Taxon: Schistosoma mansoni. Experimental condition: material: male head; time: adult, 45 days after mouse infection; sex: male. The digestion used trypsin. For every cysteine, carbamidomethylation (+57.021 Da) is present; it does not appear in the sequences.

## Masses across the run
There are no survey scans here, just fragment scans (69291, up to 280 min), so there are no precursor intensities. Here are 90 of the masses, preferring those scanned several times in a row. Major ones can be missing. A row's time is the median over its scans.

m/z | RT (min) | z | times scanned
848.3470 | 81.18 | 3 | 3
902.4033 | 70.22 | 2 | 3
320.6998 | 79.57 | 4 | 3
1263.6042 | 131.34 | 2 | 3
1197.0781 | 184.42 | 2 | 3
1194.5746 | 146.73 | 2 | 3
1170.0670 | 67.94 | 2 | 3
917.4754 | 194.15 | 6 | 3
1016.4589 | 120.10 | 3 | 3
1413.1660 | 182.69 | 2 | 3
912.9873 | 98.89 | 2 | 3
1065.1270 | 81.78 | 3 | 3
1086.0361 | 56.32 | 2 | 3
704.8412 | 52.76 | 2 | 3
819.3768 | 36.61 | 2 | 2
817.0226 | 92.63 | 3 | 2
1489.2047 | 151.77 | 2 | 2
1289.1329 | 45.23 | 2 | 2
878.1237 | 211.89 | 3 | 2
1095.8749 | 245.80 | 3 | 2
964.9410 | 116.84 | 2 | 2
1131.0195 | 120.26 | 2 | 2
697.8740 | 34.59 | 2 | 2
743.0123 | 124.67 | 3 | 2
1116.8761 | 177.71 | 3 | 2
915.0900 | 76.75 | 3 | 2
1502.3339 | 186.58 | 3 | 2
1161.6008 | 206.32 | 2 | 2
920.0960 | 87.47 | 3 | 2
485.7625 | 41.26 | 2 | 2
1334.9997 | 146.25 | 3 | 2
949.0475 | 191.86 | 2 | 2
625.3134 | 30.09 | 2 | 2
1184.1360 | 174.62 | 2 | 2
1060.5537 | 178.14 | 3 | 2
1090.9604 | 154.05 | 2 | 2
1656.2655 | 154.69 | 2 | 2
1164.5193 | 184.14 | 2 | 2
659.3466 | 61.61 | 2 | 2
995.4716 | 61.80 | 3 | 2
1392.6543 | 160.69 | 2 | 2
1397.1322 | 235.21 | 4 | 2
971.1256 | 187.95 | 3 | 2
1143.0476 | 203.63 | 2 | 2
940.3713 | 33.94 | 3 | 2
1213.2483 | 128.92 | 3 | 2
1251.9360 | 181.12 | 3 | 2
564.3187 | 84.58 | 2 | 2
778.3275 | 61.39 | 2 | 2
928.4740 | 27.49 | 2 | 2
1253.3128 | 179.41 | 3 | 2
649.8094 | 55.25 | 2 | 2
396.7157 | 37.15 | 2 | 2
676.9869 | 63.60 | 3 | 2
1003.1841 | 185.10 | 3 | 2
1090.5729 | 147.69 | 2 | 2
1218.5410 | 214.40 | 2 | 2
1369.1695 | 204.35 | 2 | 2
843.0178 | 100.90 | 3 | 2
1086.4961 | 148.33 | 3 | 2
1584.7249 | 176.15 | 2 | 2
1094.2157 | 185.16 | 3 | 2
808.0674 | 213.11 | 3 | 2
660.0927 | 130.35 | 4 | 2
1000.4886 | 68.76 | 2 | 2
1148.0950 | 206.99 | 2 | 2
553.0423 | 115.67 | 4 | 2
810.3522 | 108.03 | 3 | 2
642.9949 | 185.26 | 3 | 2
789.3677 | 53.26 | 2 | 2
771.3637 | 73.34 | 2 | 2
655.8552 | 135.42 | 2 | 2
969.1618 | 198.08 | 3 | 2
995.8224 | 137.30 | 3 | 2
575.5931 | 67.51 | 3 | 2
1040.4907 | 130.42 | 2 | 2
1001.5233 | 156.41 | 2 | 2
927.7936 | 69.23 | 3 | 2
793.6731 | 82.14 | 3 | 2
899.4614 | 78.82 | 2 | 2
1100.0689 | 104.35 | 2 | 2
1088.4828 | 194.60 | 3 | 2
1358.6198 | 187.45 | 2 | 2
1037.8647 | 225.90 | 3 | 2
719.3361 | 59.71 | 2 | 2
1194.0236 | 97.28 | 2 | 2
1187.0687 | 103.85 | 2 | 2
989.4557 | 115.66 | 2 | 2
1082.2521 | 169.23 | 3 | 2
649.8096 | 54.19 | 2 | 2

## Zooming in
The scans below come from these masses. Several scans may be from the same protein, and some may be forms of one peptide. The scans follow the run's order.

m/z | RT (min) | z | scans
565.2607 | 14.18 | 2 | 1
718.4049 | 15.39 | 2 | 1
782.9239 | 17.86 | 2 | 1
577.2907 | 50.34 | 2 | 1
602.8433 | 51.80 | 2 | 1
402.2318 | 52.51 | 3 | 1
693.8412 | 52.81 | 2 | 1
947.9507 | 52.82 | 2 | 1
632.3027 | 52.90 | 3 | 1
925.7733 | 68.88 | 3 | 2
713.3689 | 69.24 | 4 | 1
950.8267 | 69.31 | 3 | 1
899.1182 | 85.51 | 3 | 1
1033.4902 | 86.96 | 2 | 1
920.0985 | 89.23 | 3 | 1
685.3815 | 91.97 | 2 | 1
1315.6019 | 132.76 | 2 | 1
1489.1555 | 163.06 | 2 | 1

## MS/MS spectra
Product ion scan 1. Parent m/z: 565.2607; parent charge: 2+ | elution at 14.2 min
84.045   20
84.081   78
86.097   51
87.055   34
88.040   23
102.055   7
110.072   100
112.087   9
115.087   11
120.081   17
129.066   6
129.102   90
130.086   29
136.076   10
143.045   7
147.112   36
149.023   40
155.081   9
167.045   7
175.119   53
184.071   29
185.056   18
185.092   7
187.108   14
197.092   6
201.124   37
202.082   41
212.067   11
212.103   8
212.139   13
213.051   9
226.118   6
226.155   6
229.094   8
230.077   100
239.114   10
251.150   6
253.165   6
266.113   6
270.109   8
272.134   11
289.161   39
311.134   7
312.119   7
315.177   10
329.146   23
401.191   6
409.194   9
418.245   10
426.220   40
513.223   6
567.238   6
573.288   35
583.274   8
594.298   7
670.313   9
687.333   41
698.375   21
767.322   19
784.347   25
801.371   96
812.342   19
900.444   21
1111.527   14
What each peak is: 175.119 -> y1 +R | 289.161 -> y2 +N | 426.220 -> y3 +H | 573.288 -> y4 +F | 687.333 -> y5 +N | 801.371 -> y6 +N | 401.191 -> y6(2+) | 900.444 -> y7 +V | 230.077 -> b2 +ND | 329.146 -> b3 +V | 272.134 -> y2-NH3 | 409.194 -> y3-NH3 | 784.347 -> y6-NH3 | 212.067 -> b2-H2O | 213.051 -> b2-NH3 | 311.134 -> b3-H2O | 312.119 -> b3-NH3 | 87.055 -> a1 | 202.082 -> a2 | 229.094 -> int NN | 513.223 -> int NNFH | 88.040 -> imm D | 110.072 -> imm H | 112.087 -> imm R-NH3 | 120.081 -> imm F
Leading candidate: NDVNNFHNR - 99%
From: PDZ domain-containing protein (A0A3Q0KR42)

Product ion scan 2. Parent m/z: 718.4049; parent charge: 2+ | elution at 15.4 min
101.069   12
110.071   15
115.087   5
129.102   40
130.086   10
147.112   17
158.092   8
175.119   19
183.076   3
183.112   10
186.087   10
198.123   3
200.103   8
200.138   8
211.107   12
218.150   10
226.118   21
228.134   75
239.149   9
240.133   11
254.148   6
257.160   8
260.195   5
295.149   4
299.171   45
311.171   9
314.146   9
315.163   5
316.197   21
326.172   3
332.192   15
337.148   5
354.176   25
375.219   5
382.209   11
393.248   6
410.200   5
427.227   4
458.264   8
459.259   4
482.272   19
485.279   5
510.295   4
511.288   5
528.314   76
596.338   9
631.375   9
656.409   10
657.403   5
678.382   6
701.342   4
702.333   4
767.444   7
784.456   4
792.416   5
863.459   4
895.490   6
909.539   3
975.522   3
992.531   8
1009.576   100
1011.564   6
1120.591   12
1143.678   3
What each peak is: 147.112 -> y1 +K | 218.150 -> y2 +A | 332.192 -> y3 +N | 528.314 -> y5 +PV | 656.409 -> y6 +K | 1009.576 -> y9 +PQQ | 228.134 -> b2 +LN | 299.171 -> b3 +A | 427.227 -> b4 +Q | 129.102 -> y1-H2O | 130.086 -> y1-NH3 | 315.163 -> y3-NH3 | 511.288 -> y5-NH3 | 767.444 -> y7-NH3 | 895.490 -> y8-NH3 | 211.107 -> b2-NH3 | 410.200 -> b4-NH3 | 200.138 -> a2 | 158.092 -> int NA-CO | 186.087 -> int NA | 198.123 -> int QP-CO | 200.103 -> int AQ | 226.118 -> int QP | 257.160 -> int QK | 311.171 -> int PVN | 314.146 -> int NAQ | 354.176 -> int QPQ | 382.209 -> int PVNA | 482.272 -> int PQQK | 101.069 -> imm Q
Leading candidate: LNAQPQQKPVNAK - 99%
From: a variant or close relative of PDZ domain-containing protein (A0A3Q0KR42)

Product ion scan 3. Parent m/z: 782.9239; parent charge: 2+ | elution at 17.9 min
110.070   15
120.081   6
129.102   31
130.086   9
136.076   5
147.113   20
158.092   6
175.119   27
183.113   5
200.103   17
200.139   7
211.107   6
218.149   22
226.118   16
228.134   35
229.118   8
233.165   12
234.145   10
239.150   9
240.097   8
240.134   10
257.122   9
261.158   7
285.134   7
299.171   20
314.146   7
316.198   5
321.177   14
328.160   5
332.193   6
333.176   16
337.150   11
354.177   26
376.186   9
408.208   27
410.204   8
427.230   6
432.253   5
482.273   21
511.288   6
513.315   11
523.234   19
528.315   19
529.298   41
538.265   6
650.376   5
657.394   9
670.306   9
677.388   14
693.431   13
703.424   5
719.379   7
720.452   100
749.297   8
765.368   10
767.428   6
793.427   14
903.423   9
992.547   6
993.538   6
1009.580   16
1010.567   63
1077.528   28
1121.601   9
What each peak is: 147.113 -> y1 +K | 218.149 -> y2 +A | 333.176 -> y3 +N[Deamidated] | 529.298 -> y5 +PV | 657.394 -> y6 +K | 1010.567 -> y9 +PQQ | 228.134 -> b2 +LN | 299.171 -> b3 +A | 427.230 -> b4 +Q | 129.102 -> y1-H2O | 130.086 -> y1-NH3 | 993.538 -> y9-NH3 | 1121.601 -> y10-NH3 | 211.107 -> b2-NH3 | 410.204 -> b4-NH3 | 538.265 -> b5-NH3 | 200.139 -> a2 | 314.146 -> int NAQ | 328.160 -> int AQQ | 354.177 -> int QQP | 482.273 -> int PQQK
Leading candidate: LNAQQPQQKPVN[Deamidated]AK - 95%
From: PDZ domain-containing protein (A0A3Q0KR42)

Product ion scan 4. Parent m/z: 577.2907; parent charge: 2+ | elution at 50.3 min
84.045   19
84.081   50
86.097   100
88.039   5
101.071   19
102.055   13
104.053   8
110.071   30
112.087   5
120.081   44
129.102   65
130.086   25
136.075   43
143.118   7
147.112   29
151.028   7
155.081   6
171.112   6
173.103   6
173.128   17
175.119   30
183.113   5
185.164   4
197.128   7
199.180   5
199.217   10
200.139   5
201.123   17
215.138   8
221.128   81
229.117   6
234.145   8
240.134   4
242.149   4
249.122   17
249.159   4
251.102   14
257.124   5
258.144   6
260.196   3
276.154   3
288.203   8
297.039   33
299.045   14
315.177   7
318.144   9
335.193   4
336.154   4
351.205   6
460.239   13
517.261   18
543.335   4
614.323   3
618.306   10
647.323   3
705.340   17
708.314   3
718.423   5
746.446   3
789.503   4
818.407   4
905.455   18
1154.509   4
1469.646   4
What each peak is: 147.112 -> y1 +K | 276.154 -> y2 +E | 460.239 -> y4 +PS | 517.261 -> y5 +G | 618.306 -> y6 +T | 705.340 -> y7 +S | 905.455 -> y9 +SL | 249.122 -> b2 +TF | 336.154 -> b3 +S | 129.102 -> y1-H2O | 130.086 -> y1-NH3 | 258.144 -> y2-H2O | 318.144 -> b3-H2O | 221.128 -> a2 | 155.081 -> int GP | 173.128 -> int SL-CO | 183.113 -> int SL-H2O | 201.123 -> int SL | 84.045 -> imm E-H2O | 84.081 -> imm K-NH3 | 86.097 -> imm L/I | 102.055 -> imm E | 120.081 -> imm F
Leading candidate: TFSLSTGPSEK - 99%
From: PDZ domain-containing protein (A0A3Q0KR42)

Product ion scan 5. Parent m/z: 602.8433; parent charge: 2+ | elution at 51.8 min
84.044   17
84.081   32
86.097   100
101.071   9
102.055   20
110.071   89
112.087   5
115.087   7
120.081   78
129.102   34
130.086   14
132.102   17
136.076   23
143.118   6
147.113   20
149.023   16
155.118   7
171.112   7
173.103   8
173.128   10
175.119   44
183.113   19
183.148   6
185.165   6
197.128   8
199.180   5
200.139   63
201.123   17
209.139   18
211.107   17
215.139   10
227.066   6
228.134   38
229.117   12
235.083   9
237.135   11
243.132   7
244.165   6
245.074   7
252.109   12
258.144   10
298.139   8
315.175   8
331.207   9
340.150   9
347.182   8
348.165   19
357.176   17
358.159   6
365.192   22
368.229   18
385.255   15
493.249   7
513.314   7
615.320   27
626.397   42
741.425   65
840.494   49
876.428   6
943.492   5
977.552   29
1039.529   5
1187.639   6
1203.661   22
What each peak is: 175.119 -> y1 +R | 385.255 -> y3 +PL | 513.314 -> y4 +Q | 626.397 -> y5 +I | 741.425 -> y6 +D | 840.494 -> y7 +V | 977.552 -> y8 +H | 228.134 -> b2 +LN | 365.192 -> b3 +H | 368.229 -> y3-NH3 | 211.107 -> b2-NH3 | 347.182 -> b3-H2O | 348.165 -> b3-NH3 | 200.139 -> a2 | 201.123 -> int DI-CO | 209.139 -> int HV-CO | 229.117 -> int DI | 237.135 -> int HV | 252.109 -> int NH | 357.176 -> int DIQ | 84.044 -> imm Q-NH3 | 86.097 -> imm L/I | 101.071 -> imm Q | 110.071 -> imm H | 112.087 -> imm R-NH3
Leading candidate: LNHVDIQPLR - 99%
From: PDZ domain-containing protein (A0A3Q0KR42)

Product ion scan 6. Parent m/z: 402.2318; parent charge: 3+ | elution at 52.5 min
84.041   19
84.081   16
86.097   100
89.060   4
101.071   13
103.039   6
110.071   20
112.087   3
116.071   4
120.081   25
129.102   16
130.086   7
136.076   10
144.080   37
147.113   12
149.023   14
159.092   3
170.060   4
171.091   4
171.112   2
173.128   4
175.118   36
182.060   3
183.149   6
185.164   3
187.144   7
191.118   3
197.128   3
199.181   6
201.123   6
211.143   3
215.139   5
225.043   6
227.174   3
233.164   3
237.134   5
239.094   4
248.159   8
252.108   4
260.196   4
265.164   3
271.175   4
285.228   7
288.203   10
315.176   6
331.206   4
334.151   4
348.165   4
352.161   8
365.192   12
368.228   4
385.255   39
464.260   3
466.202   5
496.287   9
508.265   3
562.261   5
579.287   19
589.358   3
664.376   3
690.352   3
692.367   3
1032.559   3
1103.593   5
The same neutral mass as scan 5, at another charge. Shared peaks include scan 5's b3, y1 and y3.
What each peak is: 175.118 -> y1 +R | 288.203 -> y2 +L | 385.255 -> y3 +P | 365.192 -> b3 +LNH | 464.260 -> b4 +V | 579.287 -> b5 +D | 692.367 -> b6 +I | 271.175 -> y2-NH3 | 368.228 -> y3-NH3 | 496.287 -> y4-NH3 | 348.165 -> b3-NH3 | 562.261 -> b5-NH3 | 664.376 -> a6 | 183.149 -> int PL-CO | 211.143 -> int PL | 237.134 -> int HV | 252.108 -> int NH | 352.161 -> int HVD | 466.202 -> int NHVD | 86.097 -> imm L/I | 101.071 -> imm Q | 110.071 -> imm H | 112.087 -> imm R-NH3
Leading candidate: LNHVDIQPLR - 99%
From: PDZ domain-containing protein (A0A3Q0KR42)

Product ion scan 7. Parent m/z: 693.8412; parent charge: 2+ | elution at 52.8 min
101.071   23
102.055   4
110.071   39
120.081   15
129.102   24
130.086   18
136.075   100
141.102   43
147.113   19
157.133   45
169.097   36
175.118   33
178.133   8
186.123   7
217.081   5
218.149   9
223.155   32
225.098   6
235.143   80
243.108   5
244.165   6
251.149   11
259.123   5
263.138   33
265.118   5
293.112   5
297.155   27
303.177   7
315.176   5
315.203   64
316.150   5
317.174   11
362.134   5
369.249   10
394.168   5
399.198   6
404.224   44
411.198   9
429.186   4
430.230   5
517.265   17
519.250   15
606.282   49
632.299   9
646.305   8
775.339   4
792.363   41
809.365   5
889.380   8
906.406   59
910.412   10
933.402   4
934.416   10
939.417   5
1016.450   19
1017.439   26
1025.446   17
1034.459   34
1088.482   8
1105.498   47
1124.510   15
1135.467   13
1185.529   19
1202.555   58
What each peak is: 175.118 -> y1 +R | 303.177 -> y2 +Q | 404.224 -> y3 +T | 519.250 -> y4 +D | 606.282 -> y5 +S | 792.363 -> y6 +W | 906.406 -> y7 +N | 1034.459 -> y8 +Q | 1105.498 -> y9 +A | 1202.555 -> y10 +P | 775.339 -> y6-NH3 | 889.380 -> y7-NH3 | 1016.450 -> y8-H2O | 1017.439 -> y8-NH3 | 1088.482 -> y9-NH3 | 1185.529 -> y10-NH3 | 157.133 -> a2 | 297.155 -> int PAQ | 411.198 -> int PAQN | 429.186 -> int QNW | 101.071 -> imm Q
Leading candidate: AIPAQNWSDTQR - 99%
From: PDZ domain-containing protein (A0A3Q0KR42)

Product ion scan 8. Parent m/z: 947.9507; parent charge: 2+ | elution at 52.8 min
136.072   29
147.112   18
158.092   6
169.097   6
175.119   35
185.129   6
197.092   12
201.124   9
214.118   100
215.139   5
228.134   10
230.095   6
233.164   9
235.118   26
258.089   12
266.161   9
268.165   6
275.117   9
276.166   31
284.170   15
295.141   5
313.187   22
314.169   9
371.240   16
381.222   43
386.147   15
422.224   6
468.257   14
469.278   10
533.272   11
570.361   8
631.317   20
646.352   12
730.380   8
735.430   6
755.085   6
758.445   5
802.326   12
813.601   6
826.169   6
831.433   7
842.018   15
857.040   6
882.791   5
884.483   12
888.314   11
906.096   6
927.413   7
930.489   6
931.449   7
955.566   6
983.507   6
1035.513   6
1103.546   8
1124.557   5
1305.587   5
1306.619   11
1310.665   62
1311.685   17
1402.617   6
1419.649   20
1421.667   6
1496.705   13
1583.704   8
What each peak is: 147.112 -> y1 +K | 284.170 -> y2 +H | 381.222 -> y3 +P | 468.257 -> y4 +S | 631.317 -> y5 +Y | 730.380 -> y6 +V | 831.433 -> y7 +T | 1103.546 -> y10 +NAS | 1305.587 -> y12 +SD | 1419.649 -> y13 +N | 214.118 -> b2 +VN | 313.187 -> b3 +V | 266.161 -> y2-H2O | 1402.617 -> y13-NH3 | 197.092 -> b2-NH3
Leading candidate: VNVYNSDNASTVYSPHK - 99%
From: PDZ domain-containing protein (A0A3Q0KR42)

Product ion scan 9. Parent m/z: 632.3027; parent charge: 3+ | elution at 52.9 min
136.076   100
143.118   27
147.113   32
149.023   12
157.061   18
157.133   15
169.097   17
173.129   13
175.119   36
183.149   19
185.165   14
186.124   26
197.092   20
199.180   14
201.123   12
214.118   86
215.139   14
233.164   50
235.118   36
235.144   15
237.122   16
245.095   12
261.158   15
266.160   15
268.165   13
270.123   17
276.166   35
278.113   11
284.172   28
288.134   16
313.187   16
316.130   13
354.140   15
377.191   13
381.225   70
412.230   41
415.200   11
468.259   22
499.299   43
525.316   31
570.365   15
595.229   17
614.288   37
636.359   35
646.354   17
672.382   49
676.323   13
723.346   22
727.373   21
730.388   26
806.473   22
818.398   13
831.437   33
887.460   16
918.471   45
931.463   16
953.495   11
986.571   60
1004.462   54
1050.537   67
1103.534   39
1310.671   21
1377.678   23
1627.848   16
Same neutral mass as scan 8, at another charge and at about the same time. Recurring here: that scan's b2, b3, y1, y2, y3, y4, y6 and y7.
What each peak is: 147.113 -> y1 +K | 284.172 -> y2 +H | 381.225 -> y3 +P | 468.259 -> y4 +S | 730.388 -> y6 +VY | 831.437 -> y7 +T | 918.471 -> y8 +S | 214.118 -> b2 +VN | 313.187 -> b3 +V | 266.160 -> y2-H2O | 614.288 -> y5-NH3 | 197.092 -> b2-NH3 | 186.124 -> a2 | 136.076 -> imm Y
Leading candidate: VNVYNSDNASTVYSPHK - 99%
From: PDZ domain-containing protein (A0A3Q0KR42)

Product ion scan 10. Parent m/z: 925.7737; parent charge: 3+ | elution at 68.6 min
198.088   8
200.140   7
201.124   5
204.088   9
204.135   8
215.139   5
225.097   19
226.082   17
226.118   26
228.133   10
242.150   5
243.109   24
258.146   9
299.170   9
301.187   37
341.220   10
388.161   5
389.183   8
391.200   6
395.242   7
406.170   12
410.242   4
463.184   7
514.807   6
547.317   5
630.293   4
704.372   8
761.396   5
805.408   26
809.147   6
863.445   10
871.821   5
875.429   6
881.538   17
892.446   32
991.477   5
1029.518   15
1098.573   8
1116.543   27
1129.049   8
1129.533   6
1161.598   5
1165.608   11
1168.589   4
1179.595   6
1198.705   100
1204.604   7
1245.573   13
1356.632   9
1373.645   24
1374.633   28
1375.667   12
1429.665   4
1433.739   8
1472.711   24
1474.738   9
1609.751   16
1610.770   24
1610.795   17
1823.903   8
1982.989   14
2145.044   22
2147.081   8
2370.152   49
What each peak is: 704.372 -> y7 | 805.408 -> y8 +T | 892.446 -> y9 +S | 1029.518 -> y10 +H | 1116.543 -> y11 +S | 1245.573 -> y12 +E | 1373.645 -> y13 +Q | 1472.711 -> y14 +V | 1609.751 -> y15 +H | 1823.903 -> y17 +TI | 991.477 -> y19(2+) +SA | 2145.044 -> y20 +Y | 2370.152 -> y22 +PQ | 243.109 -> b2 +QN | 406.170 -> b3 +Y | 258.146 -> y5-H2O(2+) | 875.429 -> y9-NH3 | 1356.632 -> y13-NH3 | 225.097 -> b2-H2O | 226.082 -> b2-NH3 | 388.161 -> b3-H2O | 200.140 -> int VQ-CO | 215.139 -> int TI | 226.118 -> int PQ | 228.133 -> int VQ | 389.183 -> int YPQ
Leading candidate: QNYPQYSATIHVQESHSTGNITSGR - 99%
From: PDZ domain-containing protein (A0A3Q0KR42)

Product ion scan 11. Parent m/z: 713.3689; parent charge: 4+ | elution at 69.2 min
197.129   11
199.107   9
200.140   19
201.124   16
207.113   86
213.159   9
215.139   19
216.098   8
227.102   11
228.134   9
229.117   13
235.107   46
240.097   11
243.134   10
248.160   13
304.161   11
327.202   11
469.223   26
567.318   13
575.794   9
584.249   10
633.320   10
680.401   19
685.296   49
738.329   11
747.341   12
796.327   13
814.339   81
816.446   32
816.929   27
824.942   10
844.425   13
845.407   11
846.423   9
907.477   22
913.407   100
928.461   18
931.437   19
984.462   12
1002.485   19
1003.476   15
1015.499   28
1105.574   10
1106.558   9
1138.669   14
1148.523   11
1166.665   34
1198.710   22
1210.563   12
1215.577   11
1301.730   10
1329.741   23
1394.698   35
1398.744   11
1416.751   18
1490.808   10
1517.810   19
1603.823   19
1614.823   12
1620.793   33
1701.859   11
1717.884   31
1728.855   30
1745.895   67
What each peak is: 248.160 -> y2 +TK | 907.477 -> y8 | 1105.574 -> y10 +PT | 1166.665 -> b10 | 1329.741 -> b11 +Y | 1416.751 -> b12 +S | 1517.810 -> b13 +T | 1745.895 -> b15 +NN | 1398.744 -> b12-H2O | 1614.823 -> b14-NH3 | 1728.855 -> b15-NH3 | 1138.669 -> a10 | 1301.730 -> a11
Leading candidate: REQSVRPVTIYSTNNPTTNTTIETK - 90%
From: PDZ domain-containing protein (A0A3Q0KR42)

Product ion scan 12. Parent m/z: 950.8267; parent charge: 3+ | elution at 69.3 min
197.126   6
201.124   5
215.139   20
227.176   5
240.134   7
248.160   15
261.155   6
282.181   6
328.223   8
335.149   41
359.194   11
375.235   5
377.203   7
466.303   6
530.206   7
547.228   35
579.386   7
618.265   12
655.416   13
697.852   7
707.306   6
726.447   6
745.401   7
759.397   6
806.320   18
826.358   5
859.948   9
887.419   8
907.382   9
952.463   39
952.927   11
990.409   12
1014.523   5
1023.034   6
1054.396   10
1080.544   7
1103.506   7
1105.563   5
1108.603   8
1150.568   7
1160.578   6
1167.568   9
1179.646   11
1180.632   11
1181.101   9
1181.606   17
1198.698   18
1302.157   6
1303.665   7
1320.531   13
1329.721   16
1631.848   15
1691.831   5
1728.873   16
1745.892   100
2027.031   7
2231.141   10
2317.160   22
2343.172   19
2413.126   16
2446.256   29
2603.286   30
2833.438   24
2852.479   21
Same neutral mass as scan 11, in a different charge state and at about the same time. Recurring here: scan 11's b11, b15, y2 and y10.
What each peak is: 248.160 -> y2 +TK | 377.203 -> y3 +E | 1105.563 -> y10 | 1329.721 -> b11 | 759.397 -> b13(2+) +ST | 1631.848 -> b14 +N | 1745.892 -> b15 +N | 1023.034 -> b18(2+) +PTT | 1181.101 -> b21(2+) +NTT | 2603.286 -> b23 +IE | 1302.157 -> b23(2+) | 359.194 -> y3-H2O | 1728.873 -> b15-NH3 | 2027.031 -> b18-H2O | 1014.523 -> b18-NH3(2+) | 2343.172 -> b21-H2O | 1181.606 -> b21(2+) M+1
Leading candidate: REQSVRPVTIYSTNNPTTNTTIETK - 90%
From: PDZ domain-containing protein (A0A3Q0KR42)

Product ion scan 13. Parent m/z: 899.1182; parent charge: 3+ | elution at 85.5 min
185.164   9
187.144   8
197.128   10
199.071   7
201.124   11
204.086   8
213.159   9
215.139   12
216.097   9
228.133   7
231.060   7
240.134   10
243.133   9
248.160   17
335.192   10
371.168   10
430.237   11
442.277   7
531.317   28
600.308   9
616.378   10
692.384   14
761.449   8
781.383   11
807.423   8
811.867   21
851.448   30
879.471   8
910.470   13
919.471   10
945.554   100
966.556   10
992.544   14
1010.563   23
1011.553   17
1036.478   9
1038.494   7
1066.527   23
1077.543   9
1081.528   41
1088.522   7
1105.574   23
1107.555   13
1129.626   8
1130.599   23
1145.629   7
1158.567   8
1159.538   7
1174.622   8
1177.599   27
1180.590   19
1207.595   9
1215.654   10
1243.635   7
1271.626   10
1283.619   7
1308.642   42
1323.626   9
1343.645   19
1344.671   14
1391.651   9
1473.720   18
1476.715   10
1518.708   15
What each peak is: 248.160 -> y2 +TK | 692.384 -> y6 | 1105.574 -> y10 | 600.308 -> b5 | 1010.563 -> b9 | 1476.715 -> b13 | 879.471 -> b8-H2O | 992.544 -> b9-H2O | 1243.635 -> b11-NH3 | 1344.671 -> b12-NH3
Leading candidate: EQSVRPVTIYSTN[Deamidated]NPTTNTTIETK - 35% / EQSVRPVTIYSTNN[Deamidated]PTTNTTIETK - 20%
From: PDZ domain-containing protein (A0A3Q0KR42), if the peptide is right

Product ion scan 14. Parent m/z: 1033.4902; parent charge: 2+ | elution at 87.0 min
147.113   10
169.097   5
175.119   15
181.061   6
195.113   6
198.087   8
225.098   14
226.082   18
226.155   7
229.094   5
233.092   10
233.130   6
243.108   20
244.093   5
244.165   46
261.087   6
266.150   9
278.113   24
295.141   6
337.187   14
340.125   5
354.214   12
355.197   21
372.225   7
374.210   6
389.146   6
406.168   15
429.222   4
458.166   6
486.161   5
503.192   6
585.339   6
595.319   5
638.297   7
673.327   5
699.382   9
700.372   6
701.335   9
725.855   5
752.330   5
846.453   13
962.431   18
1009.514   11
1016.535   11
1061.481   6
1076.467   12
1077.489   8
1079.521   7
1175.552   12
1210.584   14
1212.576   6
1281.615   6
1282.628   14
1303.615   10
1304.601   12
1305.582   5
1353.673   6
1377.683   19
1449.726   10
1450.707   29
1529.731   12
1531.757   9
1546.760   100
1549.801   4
What each peak is: 147.113 -> y1 +K | 244.165 -> y2 +P | 372.225 -> y3 +Q | 585.339 -> y5 +NV | 699.382 -> y6 +N | 846.453 -> y7 +F | 1009.514 -> y8 +Y | 1210.584 -> y10 +SN | 1281.615 -> y11 +A | 1449.726 -> y13 +PA | 1546.760 -> y14 +P | 278.113 -> b2 +YN | 406.168 -> b3 +Q | 226.155 -> y2-H2O | 354.214 -> y3-H2O | 355.197 -> y3-NH3 | 1529.731 -> y14-NH3 | 261.087 -> b2-NH3 | 389.146 -> b3-NH3 | 503.192 -> b4-NH3 | 169.097 -> int PA | 195.113 -> int PP | 229.094 -> int NN | 243.108 -> int NQ | 266.150 -> int PPA | 337.187 -> int PPAA
Leading candidate: YNQNPPAASNYFNNVQPK - 99%
From: PDZ domain-containing protein (A0A3Q0KR42)

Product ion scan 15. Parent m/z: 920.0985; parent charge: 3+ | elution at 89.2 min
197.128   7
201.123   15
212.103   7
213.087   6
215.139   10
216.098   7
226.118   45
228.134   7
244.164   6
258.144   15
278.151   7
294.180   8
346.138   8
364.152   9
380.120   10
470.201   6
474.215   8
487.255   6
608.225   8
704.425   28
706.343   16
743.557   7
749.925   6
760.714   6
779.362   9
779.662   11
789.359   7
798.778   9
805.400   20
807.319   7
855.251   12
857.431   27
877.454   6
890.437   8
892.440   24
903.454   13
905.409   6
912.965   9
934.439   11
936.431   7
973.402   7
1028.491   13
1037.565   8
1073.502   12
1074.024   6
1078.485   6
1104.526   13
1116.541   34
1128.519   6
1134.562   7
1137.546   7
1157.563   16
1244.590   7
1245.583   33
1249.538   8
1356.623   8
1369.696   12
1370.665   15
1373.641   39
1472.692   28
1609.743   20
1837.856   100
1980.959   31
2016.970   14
Compared with scan 10, the neutral mass is about 17.03 Da lighter. Shared peaks include that scan's y9, y11, y12, y13, y14 and y15.
What each peak is: 892.440 -> y9 | 1116.541 -> y11 +SH | 1245.583 -> y12 +E | 1373.641 -> y13 +Q | 1472.692 -> y14 +V | 1609.743 -> y15 +H | 805.400 -> y15(2+) | 1356.623 -> y13-NH3 | 903.454 -> y17-H2O(2+) | 1128.519 -> y21-NH3(2+)
Leading candidate: [Gln->pyro-Glu]-QNYPQYSATIHVQESHSTGNITSGR - 90%
From: PDZ domain-containing protein (A0A3Q0KR42)

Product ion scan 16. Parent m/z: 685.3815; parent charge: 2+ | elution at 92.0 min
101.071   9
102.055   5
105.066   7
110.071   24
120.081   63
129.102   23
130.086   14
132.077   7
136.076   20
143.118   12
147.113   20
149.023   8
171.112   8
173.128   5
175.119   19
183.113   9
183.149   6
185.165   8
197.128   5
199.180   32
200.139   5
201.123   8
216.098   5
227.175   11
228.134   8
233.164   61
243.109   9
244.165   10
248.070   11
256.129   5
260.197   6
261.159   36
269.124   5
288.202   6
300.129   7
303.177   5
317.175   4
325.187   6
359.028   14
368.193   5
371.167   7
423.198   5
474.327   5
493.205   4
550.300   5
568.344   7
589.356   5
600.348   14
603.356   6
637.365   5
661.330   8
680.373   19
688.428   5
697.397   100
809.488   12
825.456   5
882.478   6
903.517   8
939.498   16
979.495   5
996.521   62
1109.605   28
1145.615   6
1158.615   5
What each peak is: 175.119 -> y1 +R | 303.177 -> y2 +Q | 600.348 -> y5 +PSI | 697.397 -> y6 +P | 825.456 -> y7 +Q | 882.478 -> y8 +G | 939.498 -> y9 +G | 996.521 -> y10 +G | 1109.605 -> y11 +L | 261.159 -> b2 +LF | 680.373 -> y6-NH3 | 979.495 -> y10-NH3 | 233.164 -> a2 | 143.118 -> int LG-CO | 171.112 -> int LG | 173.128 -> int SI-CO | 183.113 -> int SI-H2O | 201.123 -> int SI | 228.134 -> int LGG | 243.109 -> int GGQ | 300.129 -> int GGGQ | 101.071 -> imm Q | 120.081 -> imm F
Leading candidate: LFLGGGQPPSIQR - 99%
From: PDZ domain-containing protein (A0A3Q0KR42)

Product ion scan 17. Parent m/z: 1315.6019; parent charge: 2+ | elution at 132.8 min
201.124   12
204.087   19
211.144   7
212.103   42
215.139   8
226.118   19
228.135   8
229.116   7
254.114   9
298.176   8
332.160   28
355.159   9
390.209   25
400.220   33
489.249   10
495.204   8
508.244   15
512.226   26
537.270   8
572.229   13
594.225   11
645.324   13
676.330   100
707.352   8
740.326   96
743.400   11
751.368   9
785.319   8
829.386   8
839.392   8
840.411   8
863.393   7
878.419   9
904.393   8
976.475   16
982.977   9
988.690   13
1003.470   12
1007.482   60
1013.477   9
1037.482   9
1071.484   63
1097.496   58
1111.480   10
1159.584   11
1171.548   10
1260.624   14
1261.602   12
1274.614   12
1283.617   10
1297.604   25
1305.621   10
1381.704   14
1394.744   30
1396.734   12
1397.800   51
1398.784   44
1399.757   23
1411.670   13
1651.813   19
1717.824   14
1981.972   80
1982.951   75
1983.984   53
What each peak is: 572.229 -> y4 | 740.326 -> y6 +PA | 1071.484 -> y9 +PAY | 229.116 -> b2 +VE | 508.244 -> y4-CH4SO | 676.330 -> y6-CH4SO | 839.392 -> y7-CH4SO | 1007.482 -> y9-CH4SO | 201.124 -> a2
Leading candidate: VESSPNWNPSSPIYPAYPAYM[Oxidation]DK picked at isotope +1 - 50%
From: PDZ domain-containing protein (A0A3Q0KR42), if the peptide is right

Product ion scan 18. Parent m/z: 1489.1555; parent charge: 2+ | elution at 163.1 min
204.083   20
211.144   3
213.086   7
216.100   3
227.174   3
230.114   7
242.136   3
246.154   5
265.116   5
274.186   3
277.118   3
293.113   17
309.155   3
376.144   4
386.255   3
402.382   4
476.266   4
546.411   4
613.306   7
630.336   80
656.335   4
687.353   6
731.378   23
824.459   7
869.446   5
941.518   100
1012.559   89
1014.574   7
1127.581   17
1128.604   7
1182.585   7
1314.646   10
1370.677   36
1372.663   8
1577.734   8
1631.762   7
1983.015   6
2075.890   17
What each peak is: 246.154 -> y2 +AR | 630.336 -> y5 +PTW | 731.378 -> y6 +T | 941.518 -> y8 +PI | 1012.559 -> y9 +A | 1127.581 -> y10 +D | 1370.677 -> y12 +GW | 293.113 -> b2 +YE | 613.306 -> y5-NH3 | 376.144 -> b3-H2O | 265.116 -> a2 | 211.144 -> int PI | 230.114 -> int TQ
Leading candidate: YETQSEYGGTDNNFGWDAPITPTWAR picked at isotope +1 - 75% / YETQSEYGGTDN[Deamidated]NFGWDAPITPTWAR - 10%
From: PDZ domain-containing protein (A0A3Q0KR42)

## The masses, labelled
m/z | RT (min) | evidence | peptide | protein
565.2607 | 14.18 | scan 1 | NDVNNFHNR | PDZ domain-containing protein (A0A3Q0KR42)
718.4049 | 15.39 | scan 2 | LNAQPQQKPVNAK | a variant or close relative of PDZ domain-containing protein (A0A3Q0KR42)
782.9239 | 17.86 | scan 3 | LNAQQPQQKPVN[Deamidated]AK | PDZ domain-containing protein (A0A3Q0KR42)
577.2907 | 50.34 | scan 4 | TFSLSTGPSEK | PDZ domain-containing protein (A0A3Q0KR42)
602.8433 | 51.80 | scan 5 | LNHVDIQPLR | PDZ domain-containing protein (A0A3Q0KR42)
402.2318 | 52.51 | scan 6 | LNHVDIQPLR | PDZ domain-containing protein (A0A3Q0KR42)
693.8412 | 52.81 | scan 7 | AIPAQNWSDTQR | PDZ domain-containing protein (A0A3Q0KR42)
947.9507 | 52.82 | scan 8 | VNVYNSDNASTVYSPHK | PDZ domain-containing protein (A0A3Q0KR42)
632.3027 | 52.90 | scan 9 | VNVYNSDNASTVYSPHK | PDZ domain-containing protein (A0A3Q0KR42)
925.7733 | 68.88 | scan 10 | QNYPQYSATIHVQESHSTGNITSGR | PDZ domain-containing protein (A0A3Q0KR42)
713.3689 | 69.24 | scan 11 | REQSVRPVTIYSTNNPTTNTTIETK | PDZ domain-containing protein (A0A3Q0KR42)
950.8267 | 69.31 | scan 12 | REQSVRPVTIYSTNNPTTNTTIETK | PDZ domain-containing protein (A0A3Q0KR42)
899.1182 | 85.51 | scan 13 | EQSVRPVTIYSTN[Deamidated]NPTTNTTIETK (only a guess) | PDZ domain-containing protein (A0A3Q0KR42), if the peptide is right
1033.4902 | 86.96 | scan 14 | YNQNPPAASNYFNNVQPK | PDZ domain-containing protein (A0A3Q0KR42)
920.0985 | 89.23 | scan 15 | [Gln->pyro-Glu]-QNYPQYSATIHVQESHSTGNITSGR | PDZ domain-containing protein (A0A3Q0KR42)
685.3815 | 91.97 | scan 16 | LFLGGGQPPSIQR | PDZ domain-containing protein (A0A3Q0KR42)
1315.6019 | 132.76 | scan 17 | VESSPNWNPSSPIYPAYPAYM[Oxidation]DK picked at isotope +1 (uncertain) | PDZ domain-containing protein (A0A3Q0KR42), if the peptide is right
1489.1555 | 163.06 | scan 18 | YETQSEYGGTDNNFGWDAPITPTWAR picked at isotope +1 (uncertain) | PDZ domain-containing protein (A0A3Q0KR42)

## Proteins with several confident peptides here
- Scans 1, 2, 3, 4, 5, 6, 7, 8, 9, 10, 11, 12, 14, 15, 16 and 18: 12 peptides of PDZ domain-containing protein (A0A3Q0KR42) or of its close relatives. Scans 13 and 17 may belong here too.